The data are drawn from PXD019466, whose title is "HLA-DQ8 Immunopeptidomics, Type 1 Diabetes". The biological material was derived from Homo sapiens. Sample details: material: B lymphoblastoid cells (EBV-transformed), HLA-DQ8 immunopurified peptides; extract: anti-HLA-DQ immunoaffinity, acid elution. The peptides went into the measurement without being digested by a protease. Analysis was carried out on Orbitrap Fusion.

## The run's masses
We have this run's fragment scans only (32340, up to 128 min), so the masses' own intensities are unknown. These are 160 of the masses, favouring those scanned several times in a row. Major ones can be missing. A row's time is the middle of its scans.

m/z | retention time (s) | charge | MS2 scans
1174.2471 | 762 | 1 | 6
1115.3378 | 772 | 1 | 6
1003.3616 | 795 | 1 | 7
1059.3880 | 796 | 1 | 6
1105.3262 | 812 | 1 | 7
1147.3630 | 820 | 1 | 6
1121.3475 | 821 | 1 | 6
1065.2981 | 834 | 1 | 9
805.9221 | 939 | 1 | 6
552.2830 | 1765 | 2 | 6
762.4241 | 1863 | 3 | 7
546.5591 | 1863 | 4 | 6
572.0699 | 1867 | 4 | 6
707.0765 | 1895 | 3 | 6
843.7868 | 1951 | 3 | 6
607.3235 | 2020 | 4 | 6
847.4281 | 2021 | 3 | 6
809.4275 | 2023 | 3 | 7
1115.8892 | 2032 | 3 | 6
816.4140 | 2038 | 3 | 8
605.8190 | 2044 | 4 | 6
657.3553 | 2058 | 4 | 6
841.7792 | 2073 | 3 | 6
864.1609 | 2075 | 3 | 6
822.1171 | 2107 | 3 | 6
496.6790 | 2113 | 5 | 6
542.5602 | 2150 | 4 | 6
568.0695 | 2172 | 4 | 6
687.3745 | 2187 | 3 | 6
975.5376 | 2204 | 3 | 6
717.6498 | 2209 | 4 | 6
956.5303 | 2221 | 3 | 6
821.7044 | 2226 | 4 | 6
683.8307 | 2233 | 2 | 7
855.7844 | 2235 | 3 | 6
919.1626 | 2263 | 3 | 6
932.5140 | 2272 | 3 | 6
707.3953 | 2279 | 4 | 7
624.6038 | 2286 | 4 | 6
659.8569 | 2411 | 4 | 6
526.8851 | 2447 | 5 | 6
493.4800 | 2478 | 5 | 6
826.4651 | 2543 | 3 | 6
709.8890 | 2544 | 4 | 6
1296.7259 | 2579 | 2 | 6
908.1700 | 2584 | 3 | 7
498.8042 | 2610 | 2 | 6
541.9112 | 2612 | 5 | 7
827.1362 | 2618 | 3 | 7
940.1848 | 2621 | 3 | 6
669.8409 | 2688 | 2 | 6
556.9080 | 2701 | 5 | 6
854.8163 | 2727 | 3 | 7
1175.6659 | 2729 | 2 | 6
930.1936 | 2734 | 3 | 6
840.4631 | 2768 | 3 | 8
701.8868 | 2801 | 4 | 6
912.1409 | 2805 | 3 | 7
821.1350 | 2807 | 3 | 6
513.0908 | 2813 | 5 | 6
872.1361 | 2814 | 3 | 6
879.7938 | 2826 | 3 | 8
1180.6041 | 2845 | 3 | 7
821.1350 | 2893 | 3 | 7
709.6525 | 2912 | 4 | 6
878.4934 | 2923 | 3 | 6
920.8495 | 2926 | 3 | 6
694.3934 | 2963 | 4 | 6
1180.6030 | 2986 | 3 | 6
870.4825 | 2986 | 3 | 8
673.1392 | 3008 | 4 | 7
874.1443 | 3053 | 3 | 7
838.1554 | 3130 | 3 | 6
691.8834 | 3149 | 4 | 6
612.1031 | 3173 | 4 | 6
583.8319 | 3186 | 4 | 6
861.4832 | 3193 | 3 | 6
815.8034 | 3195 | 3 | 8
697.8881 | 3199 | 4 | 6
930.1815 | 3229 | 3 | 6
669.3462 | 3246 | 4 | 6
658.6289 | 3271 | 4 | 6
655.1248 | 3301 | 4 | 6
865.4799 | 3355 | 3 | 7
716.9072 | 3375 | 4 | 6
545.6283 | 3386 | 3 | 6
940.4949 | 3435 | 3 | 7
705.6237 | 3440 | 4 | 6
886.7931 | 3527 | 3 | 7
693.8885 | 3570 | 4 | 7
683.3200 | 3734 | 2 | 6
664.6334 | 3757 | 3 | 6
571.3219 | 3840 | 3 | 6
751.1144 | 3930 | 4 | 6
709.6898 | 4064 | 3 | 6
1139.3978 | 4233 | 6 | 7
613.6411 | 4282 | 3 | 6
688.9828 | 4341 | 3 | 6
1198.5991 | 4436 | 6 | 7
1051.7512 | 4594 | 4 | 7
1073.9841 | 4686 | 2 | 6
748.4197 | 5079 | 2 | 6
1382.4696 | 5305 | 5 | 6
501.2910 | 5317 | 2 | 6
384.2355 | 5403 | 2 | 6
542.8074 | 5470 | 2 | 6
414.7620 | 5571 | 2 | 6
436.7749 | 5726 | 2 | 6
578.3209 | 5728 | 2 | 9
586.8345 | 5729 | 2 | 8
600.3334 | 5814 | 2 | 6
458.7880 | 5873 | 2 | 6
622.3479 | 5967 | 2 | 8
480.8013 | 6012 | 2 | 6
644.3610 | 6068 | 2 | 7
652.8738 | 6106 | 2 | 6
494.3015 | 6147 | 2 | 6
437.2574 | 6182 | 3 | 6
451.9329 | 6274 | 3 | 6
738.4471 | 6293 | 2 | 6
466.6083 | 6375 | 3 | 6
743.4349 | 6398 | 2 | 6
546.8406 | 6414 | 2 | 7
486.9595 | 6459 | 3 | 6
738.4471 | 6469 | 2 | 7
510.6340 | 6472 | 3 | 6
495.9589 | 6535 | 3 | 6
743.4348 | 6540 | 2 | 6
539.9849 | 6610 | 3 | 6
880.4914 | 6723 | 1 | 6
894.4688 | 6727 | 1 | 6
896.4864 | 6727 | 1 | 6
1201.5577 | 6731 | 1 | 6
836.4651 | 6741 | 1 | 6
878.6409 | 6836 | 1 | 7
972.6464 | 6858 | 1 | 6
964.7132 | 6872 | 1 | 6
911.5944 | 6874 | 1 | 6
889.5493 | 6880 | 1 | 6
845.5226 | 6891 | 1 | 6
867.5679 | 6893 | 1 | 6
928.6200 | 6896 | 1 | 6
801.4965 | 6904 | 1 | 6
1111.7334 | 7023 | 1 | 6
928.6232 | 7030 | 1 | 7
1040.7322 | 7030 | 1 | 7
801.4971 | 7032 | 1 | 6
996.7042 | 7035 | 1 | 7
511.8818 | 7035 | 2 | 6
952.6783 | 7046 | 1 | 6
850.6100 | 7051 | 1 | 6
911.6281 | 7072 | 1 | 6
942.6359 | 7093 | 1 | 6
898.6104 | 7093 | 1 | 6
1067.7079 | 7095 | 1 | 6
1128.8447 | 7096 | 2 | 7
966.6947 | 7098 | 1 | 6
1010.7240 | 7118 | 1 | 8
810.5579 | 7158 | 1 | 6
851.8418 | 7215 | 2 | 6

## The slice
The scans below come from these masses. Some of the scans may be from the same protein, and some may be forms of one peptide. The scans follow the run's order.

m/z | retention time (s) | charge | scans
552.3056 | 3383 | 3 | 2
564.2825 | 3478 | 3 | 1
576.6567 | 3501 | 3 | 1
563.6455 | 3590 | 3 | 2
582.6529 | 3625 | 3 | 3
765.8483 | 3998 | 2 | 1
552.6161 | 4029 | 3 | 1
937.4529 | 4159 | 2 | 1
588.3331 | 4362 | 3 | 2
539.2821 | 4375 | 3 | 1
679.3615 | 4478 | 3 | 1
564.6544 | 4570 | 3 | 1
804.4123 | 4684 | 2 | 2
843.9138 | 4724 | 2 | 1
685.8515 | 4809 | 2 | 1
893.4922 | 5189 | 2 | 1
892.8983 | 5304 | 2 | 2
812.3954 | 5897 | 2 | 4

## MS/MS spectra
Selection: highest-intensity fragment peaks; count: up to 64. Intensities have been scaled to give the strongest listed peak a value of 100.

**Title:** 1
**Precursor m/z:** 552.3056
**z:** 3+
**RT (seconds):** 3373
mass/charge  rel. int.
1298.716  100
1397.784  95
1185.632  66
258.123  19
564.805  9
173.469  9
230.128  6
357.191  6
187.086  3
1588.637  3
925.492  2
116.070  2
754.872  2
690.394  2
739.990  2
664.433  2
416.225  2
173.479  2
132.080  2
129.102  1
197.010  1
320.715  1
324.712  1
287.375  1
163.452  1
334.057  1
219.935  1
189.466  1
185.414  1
Candidate sequences:
1. AWVIGSVVARAEGSPR, probability 0.90
Assignments:
mz,ion
416.225,y4
564.805,y11 2+
1185.632,y12
1298.716,y13
1397.784,y14
258.123,b2
357.191,b3
925.492,y9-NH3
690.394,y14-H2O 2+
230.128,a2

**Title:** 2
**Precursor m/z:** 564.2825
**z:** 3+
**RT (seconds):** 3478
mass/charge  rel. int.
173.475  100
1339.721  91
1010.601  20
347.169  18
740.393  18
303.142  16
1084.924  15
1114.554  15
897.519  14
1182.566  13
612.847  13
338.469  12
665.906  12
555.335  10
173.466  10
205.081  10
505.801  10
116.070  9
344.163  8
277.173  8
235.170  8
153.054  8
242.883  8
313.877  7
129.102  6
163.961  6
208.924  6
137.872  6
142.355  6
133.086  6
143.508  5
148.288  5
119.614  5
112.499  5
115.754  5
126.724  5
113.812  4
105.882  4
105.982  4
Candidate sequences:
1. DVKDRVAILVDDM[Oxidation]AD, probability 0.90
Assignments:
mz,ion
205.081,y2
897.519,b8
1010.601,b9
505.801,b9 2+
555.335,b10 2+
612.847,b11 2+
1339.721,b12

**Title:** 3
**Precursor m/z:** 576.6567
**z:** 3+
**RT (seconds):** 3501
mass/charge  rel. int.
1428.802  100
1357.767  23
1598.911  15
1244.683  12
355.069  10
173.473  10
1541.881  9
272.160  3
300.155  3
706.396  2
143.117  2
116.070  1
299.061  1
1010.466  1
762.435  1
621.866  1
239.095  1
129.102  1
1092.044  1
Candidate sequences:
1. [Acetyl]-SGIALSRLAQERKAW, probability 0.90
Assignments:
mz,ion
1244.683,y10
1357.767,y11
1428.802,y12
1541.881,y13
1598.911,y14
300.155,b3
762.435,b14 2+
706.396,y12-NH3 2+
272.160,a3

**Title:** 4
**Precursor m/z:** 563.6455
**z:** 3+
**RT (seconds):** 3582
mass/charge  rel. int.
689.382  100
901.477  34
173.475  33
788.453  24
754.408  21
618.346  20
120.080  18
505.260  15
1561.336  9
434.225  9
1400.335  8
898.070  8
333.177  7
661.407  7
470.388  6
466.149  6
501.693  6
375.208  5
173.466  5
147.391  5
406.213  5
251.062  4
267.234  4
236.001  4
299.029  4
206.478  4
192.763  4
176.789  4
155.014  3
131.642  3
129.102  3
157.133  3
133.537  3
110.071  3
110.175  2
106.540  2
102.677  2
Candidate sequences:
1. VPKTVDNFVALATGEK, probability 0.90
Assignments:
mz,ion
333.177,y3
434.225,y4
505.260,y5
618.346,y6
689.382,y7
788.453,y8
754.408,b7
901.477,b8
129.102,y1-H2O
120.080,immonium F

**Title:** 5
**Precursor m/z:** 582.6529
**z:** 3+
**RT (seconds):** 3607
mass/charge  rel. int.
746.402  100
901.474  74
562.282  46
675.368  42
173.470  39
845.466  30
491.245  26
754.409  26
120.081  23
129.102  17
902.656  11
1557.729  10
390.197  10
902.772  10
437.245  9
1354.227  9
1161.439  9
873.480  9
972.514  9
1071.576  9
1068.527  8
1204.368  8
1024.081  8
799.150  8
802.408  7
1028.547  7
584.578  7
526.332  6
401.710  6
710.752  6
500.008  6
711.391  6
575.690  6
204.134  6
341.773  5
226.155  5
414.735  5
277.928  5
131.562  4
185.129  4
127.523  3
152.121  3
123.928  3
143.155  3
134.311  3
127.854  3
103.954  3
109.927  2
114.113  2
Against scan 4, this peptide measures about 57.02 Da heavier. Shared peaks include scan 4's b7 and b8. Shifted by that mass: scan 4's y3 to 390.197 (y4 here), y4 to 491.245 (y5 here), y5 to 562.282 (y6 here), y6 to 675.368 (y7 here), y7 to 746.402 (y8 here).
Candidate sequences:
1. VPKTVDNFVALATGEKG, probability 0.99
Assignments:
mz,ion
204.134,y2
390.197,y4
491.245,y5
562.282,y6
675.368,y7
746.402,y8
845.466,y9
754.409,b7
901.474,b8
1071.576,b10
873.480,a8
185.129,internal AL
226.155,internal PK
120.081,immonium F

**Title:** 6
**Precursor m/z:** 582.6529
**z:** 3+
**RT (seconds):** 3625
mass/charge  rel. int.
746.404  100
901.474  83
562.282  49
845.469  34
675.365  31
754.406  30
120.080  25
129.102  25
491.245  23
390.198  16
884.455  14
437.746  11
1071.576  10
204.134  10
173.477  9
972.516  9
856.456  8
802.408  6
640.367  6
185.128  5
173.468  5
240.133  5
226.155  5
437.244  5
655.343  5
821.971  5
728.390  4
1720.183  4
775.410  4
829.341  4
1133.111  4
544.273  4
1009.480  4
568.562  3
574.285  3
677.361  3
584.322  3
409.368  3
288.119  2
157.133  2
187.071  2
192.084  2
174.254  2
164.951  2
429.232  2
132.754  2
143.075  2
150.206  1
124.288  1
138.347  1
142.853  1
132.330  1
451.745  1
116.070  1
Same precursor as scan 5 and at about the same time. Shared peaks include scan 5's b10, y2, y4, y5, y6, y7, y8 and y9.
Candidate sequences:
1. VPKTVDNFVALATGEKG, probability 0.99
Assignments:
mz,ion
204.134,y2
390.198,y4
491.245,y5
562.282,y6
675.365,y7
746.404,y8
845.469,y9
775.410,y15 2+
640.367,b6
754.406,b7
901.474,b8
1071.576,b10
544.273,y6-H2O
728.390,y8-H2O
884.455,b8-NH3
584.322,b11-NH3 2+
157.133,internal AL-CO
185.128,internal AL
187.071,internal GE
226.155,internal PK
288.119,internal TGE
655.343,internal PKTVDN
120.080,immonium F

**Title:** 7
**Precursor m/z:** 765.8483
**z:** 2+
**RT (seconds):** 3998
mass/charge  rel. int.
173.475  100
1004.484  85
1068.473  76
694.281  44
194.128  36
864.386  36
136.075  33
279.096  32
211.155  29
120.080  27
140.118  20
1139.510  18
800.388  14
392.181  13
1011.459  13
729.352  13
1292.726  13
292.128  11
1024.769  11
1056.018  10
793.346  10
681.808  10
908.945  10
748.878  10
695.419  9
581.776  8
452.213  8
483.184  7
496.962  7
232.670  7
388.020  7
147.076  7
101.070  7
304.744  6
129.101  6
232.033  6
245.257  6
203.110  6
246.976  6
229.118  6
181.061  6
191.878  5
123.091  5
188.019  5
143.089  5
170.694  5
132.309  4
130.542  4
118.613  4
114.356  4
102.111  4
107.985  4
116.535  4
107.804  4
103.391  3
Candidate sequences:
1. YDLAGFAVGAM[Oxidation]ERD, probability 0.99
Assignments:
mz,ion
694.281,y6
793.346,y7
864.386,y8
1011.459,y9
1068.473,y10
1139.510,y11
279.096,b2
392.181,b3
729.352,y7-CH4SO
800.388,y8-CH4SO
120.080,immonium F
136.075,immonium Y

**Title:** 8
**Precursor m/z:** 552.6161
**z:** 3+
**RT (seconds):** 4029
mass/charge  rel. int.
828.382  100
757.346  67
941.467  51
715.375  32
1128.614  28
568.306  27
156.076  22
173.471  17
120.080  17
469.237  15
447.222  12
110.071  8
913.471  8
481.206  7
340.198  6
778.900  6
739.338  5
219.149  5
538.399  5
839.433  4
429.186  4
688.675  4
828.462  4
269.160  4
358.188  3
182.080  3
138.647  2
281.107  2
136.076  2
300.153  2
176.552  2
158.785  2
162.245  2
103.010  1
Candidate sequences:
1. ERLDAGDALFVEAIH, probability 0.99
Assignments:
mz,ion
156.076,y1
269.160,y2
340.198,y3
469.237,y4
568.306,y5
715.375,y6
358.188,y6 2+
828.462,y7
757.346,b7
828.382,b8
941.467,b9
739.338,b7-H2O
913.471,a9
300.153,internal LDA
447.222,internal DALF
110.071,immonium H
120.080,immonium F

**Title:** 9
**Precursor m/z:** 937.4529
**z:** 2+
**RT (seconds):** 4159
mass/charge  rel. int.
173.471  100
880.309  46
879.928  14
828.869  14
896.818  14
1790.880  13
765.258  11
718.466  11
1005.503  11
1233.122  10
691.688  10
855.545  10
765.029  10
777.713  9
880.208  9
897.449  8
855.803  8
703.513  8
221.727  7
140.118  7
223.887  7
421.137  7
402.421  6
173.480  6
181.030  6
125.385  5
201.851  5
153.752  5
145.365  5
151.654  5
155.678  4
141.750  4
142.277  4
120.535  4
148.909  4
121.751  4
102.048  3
Candidate sequences: unknown

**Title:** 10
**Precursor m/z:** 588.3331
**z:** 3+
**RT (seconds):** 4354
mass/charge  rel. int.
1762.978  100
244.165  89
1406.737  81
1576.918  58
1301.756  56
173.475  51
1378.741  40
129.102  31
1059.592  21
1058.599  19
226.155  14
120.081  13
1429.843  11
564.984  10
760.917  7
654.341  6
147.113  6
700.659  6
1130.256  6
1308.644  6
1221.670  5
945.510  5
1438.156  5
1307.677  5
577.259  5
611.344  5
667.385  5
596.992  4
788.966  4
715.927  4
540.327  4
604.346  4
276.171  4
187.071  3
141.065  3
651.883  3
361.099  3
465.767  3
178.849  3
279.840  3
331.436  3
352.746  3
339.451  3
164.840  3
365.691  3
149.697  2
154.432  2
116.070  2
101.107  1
Candidate sequences:
1. ADFKDALARVYGVIPK, probability 0.99
Assignments:
mz,ion
147.113,y1
244.165,y2
1301.756,y12
1429.843,y13
1576.918,y14
788.966,y14 2+
187.071,b2
577.259,b5
1307.677,b12
654.341,b12 2+
1406.737,b13
129.102,y1-H2O
226.155,y2-H2O
1378.741,a13
1762.978,p
276.171,internal FK
101.107,immonium K
120.081,immonium F

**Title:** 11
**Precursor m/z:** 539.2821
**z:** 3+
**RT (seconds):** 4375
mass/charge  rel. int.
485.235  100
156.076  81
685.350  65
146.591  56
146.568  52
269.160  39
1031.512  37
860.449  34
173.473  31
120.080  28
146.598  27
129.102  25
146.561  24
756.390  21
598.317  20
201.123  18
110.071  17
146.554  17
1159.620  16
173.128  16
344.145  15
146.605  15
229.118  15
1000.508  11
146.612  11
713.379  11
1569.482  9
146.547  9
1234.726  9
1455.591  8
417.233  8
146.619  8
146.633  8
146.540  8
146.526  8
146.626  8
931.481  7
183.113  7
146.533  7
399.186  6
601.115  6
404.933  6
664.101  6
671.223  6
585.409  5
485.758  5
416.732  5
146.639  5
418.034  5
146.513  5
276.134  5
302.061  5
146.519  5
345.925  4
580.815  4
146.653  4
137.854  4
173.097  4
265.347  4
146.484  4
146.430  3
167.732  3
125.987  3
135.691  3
Candidate sequences:
1. LDDLKGAFASLSELH, probability 0.99
Assignments:
mz,ion
156.076,y1
269.160,y2
485.235,y4
598.317,y5
685.350,y6
756.390,y7
1031.512,y10
229.118,b2
344.145,b3
713.379,b7
860.449,b8
931.481,b9
1000.508,b10-H2O
201.123,a2
276.134,internal GAF
110.071,immonium H
120.080,immonium F

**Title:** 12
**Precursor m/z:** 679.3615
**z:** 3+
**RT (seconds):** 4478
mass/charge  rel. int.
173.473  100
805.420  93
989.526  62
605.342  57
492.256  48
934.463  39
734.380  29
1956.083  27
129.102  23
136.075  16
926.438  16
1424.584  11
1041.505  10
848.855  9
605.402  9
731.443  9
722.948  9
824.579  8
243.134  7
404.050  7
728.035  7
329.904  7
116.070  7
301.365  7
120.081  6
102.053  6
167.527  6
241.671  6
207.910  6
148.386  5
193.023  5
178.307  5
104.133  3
Candidate sequences:
1. IGKIFTAEELEAEIGRYP, probability 0.90
Assignments:
mz,ion
116.070,y1
492.256,y4
605.342,y5
734.380,y6
805.420,y7
934.463,y8
731.443,b7
989.526,b9
243.134,internal EL
102.053,immonium E
120.081,immonium F
136.075,immonium Y

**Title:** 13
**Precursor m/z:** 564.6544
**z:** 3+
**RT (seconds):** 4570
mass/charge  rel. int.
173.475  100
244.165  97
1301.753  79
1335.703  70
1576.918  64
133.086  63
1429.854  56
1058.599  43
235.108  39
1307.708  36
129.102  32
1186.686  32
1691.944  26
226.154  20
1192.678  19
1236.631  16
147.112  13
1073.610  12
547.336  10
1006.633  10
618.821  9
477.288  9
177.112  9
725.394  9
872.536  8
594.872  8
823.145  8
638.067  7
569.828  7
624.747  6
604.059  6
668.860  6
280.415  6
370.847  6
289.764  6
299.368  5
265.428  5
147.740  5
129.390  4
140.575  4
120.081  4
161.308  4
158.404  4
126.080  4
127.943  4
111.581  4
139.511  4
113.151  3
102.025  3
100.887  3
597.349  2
Against scan 10, this peptide measures about 71.04 Da lighter. The peaks in common include that scan's y1, y2, y12, y13 and y14. Moved by the same mass, divided by the ion's charge: scan 10's b12 to 1236.631 (b11 here), b12 2+ to 618.821 (b11 2+ here), b13 to 1335.703 (b12 here).
Candidate sequences:
1. DFKDALARVYGVIPK, probability 0.99
Assignments:
mz,ion
147.112,y1
244.165,y2
1301.753,y12
1429.854,y13
477.288,y13 3+
1576.918,y14
1236.631,b11
618.821,b11 2+
1335.703,b12
129.102,y1-H2O
226.154,y2-H2O
235.108,a2
1307.708,a12
1691.944,p
120.081,immonium F

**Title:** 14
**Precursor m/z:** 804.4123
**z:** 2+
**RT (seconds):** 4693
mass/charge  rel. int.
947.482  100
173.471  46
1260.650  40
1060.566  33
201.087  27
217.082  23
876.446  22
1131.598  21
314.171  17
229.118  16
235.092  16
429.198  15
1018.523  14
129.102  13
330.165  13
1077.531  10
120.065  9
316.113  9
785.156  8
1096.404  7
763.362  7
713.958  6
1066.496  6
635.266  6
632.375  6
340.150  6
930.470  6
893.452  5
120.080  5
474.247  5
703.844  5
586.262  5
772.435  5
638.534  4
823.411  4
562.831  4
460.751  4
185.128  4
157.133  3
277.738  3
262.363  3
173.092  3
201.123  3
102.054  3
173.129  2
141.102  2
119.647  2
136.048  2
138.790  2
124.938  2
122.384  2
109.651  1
Candidate sequences:
1. LAKTAFDEAIAELDT, probability 0.99
Assignments:
mz,ion
120.065,y1
235.092,y2
185.128,b2
632.375,b6
876.446,b8
947.482,b9
474.247,b9 2+
1060.566,b10
1131.598,b11
1260.650,b12
102.054,y1-H2O
217.082,y2-H2O
330.165,y3-H2O
703.844,y13-NH3 2+
157.133,a2
173.092,internal TA
201.087,internal EA
201.123,internal LD-CO
229.118,internal LD
314.171,internal EAI
316.113,internal DEA
429.198,internal DEAI
120.080,immonium F

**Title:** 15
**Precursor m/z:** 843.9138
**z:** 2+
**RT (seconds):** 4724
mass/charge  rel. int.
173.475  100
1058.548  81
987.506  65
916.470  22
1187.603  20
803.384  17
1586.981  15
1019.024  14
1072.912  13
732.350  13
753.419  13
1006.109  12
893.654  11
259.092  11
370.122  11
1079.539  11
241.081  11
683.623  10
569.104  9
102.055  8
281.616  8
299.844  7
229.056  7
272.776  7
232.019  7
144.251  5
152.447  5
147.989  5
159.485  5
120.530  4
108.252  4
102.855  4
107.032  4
Candidate sequences:
1. EEELQAALARVEEEA, probability 0.90
Assignments:
mz,ion
732.350,y6
803.384,y7
916.470,y8
987.506,y9
1058.548,y10
259.092,b2
241.081,b2-H2O
370.122,b3-H2O
102.055,a1

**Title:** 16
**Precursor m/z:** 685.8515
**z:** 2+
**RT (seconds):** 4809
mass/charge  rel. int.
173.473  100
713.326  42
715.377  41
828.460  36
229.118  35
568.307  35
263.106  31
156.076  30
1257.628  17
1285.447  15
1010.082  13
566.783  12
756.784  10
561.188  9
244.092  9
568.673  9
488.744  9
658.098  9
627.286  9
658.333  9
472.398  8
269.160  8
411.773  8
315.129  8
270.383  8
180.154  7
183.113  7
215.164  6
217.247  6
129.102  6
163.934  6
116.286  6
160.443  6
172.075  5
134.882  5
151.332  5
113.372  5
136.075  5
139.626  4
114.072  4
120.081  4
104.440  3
Compared with scan 8, the neutral mass is about 285.14 Da lighter. Shared peaks include scan 8's y1, y2, y5, y6 and y7.
Candidate sequences:
1. LDAGDALFVEAIH, probability 0.99
Assignments:
mz,ion
156.076,y1
269.160,y2
568.307,y5
715.377,y6
828.460,y7
229.118,b2
244.092,internal DAG
315.129,internal AGDA
120.081,immonium F

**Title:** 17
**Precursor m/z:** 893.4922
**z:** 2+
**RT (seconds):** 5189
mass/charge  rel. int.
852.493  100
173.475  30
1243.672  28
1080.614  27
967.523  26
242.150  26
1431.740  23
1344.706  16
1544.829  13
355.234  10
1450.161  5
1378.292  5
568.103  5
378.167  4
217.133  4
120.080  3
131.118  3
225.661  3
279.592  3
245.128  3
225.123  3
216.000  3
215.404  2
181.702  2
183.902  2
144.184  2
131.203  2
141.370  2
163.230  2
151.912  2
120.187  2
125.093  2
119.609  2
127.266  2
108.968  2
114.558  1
Candidate sequences:
1. LQLSTYLDPALELGPR, probability 0.90
Assignments:
mz,ion
852.493,y8
967.523,y9
1080.614,y10
1243.672,y11
1431.740,y13
1544.829,y14
242.150,b2
355.234,b3
1344.706,b12
225.123,b2-NH3

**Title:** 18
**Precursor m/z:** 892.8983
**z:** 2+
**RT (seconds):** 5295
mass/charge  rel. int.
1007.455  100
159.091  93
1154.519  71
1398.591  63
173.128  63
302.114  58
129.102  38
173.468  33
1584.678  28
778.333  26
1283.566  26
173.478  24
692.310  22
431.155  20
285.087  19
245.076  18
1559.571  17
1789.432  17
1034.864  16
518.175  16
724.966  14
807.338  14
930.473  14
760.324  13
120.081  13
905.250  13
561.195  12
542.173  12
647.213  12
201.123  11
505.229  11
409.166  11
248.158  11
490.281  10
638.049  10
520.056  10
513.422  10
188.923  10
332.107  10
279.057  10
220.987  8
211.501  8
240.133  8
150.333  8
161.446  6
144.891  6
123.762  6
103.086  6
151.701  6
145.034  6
Candidate sequences:
1. SIWDEFISDEADEKT, probability 0.99
Assignments:
mz,ion
248.158,y2
692.310,y6
807.338,y7
1007.455,y9
1154.519,y10
1283.566,y11
1398.591,y12
1584.678,y13
201.123,b2
778.333,b6
760.324,b6-H2O
173.128,a2
245.076,internal DE
302.114,internal WD
332.107,internal SDE
431.155,internal WDE
505.229,internal DEFI
120.081,immonium F
159.091,immonium W

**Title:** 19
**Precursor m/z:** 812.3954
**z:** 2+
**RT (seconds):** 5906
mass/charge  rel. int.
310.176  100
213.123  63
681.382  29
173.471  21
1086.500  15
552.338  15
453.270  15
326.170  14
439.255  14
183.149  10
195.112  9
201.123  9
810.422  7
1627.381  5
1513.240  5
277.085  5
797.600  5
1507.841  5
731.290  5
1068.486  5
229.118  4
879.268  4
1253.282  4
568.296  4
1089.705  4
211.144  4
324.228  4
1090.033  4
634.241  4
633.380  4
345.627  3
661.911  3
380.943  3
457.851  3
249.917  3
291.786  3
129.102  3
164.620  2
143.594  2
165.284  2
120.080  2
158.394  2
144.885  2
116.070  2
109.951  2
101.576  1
Candidate sequences:
1. DLPILEVEEM[Oxidation]EPPP, probability 0.99
Assignments:
mz,ion
116.070,y1
213.123,y2
310.176,y3
229.118,b2
326.170,b3
439.255,b4
552.338,b5
681.382,b6
195.112,y2-H2O
201.123,a2
183.149,internal LP-CO
211.144,internal LP
277.085,internal EM[Oxidation]
324.228,internal LPI
453.270,internal PILE

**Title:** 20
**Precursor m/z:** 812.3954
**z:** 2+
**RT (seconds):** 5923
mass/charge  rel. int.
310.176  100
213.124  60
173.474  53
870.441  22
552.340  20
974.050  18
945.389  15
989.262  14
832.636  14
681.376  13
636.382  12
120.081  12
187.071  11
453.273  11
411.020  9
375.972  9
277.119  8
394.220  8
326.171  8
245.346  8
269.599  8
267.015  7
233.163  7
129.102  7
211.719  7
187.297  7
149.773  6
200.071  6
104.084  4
Same precursor as scan 19 and at about the same time. Recurring here: that scan's b3, b5, b6, y2 and y3.
Candidate sequences:
1. DLPILEVEEM[Oxidation]EPPP, probability 0.90
Assignments:
mz,ion
213.124,y2
310.176,y3
326.171,b3
552.340,b5
681.376,b6
453.273,internal PILE

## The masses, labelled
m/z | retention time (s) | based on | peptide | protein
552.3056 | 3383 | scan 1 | AWVIGSVVARAEGSPR | GART
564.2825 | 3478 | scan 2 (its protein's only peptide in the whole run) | DVKDRVAILVDDM[Oxidation]AD | PRPS1 (or a close relative) (rests on one peptide)
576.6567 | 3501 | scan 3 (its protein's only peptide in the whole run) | [Acetyl]-SGIALSRLAQERKAW | UBE2I (rests on one peptide)
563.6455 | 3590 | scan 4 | VPKTVDNFVALATGEK | PPIB
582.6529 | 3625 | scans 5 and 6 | VPKTVDNFVALATGEKG | PPIB
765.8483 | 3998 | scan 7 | YDLAGFAVGAM[Oxidation]ERD | GART
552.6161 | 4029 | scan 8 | ERLDAGDALFVEAIH | PLA1A
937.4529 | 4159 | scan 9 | unknown | -
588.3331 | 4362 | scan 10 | ADFKDALARVYGVIPK | RNASET2
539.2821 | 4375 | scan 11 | LDDLKGAFASLSELH | Hemoglobin fetal subunit beta (P02081) of Bos taurus (or a close relative), a contaminant
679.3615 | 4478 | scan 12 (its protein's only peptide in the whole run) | IGKIFTAEELEAEIGRYP | HSPA13 (rests on one peptide)
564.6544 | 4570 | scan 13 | DFKDALARVYGVIPK | RNASET2
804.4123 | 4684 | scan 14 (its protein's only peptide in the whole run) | LAKTAFDEAIAELDT | YWHAZ (or a close relative) (rests on one peptide)
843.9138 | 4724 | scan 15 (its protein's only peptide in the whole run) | EEELQAALARVEEEA | MYH9 (rests on one peptide)
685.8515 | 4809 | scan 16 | LDAGDALFVEAIH | PLA1A
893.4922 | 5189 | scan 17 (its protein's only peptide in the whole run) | LQLSTYLDPALELGPR | ATP6AP1 (rests on one peptide)
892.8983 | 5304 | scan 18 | SIWDEFISDEADEKT | CLDND1
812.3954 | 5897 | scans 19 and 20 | DLPILEVEEM[Oxidation]EPPP | IL27RA

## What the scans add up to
- Scans 1 and 7: 2 peptides of Trifunctional purine biosynthetic protein adenosine-3 (GART, P22102). These scans cover residues 583-596 and 760-775 of its 1010 residues.
- Scans 4, 5 and 6: 2 peptides of Peptidyl-prolyl cis-trans isomerase B (PPIB, P23284). These scans cover residues 69-85 of its 216 residues.
- Scans 8 and 16: 2 peptides of Phospholipase A1 member A (PLA1A, Q53H76). These scans cover residues 203-217 of its 456 residues.
- Scans 10 and 13: 2 peptides of Ribonuclease T2 (RNASET2, O00584). These scans cover residues 166-181 of its 256 residues.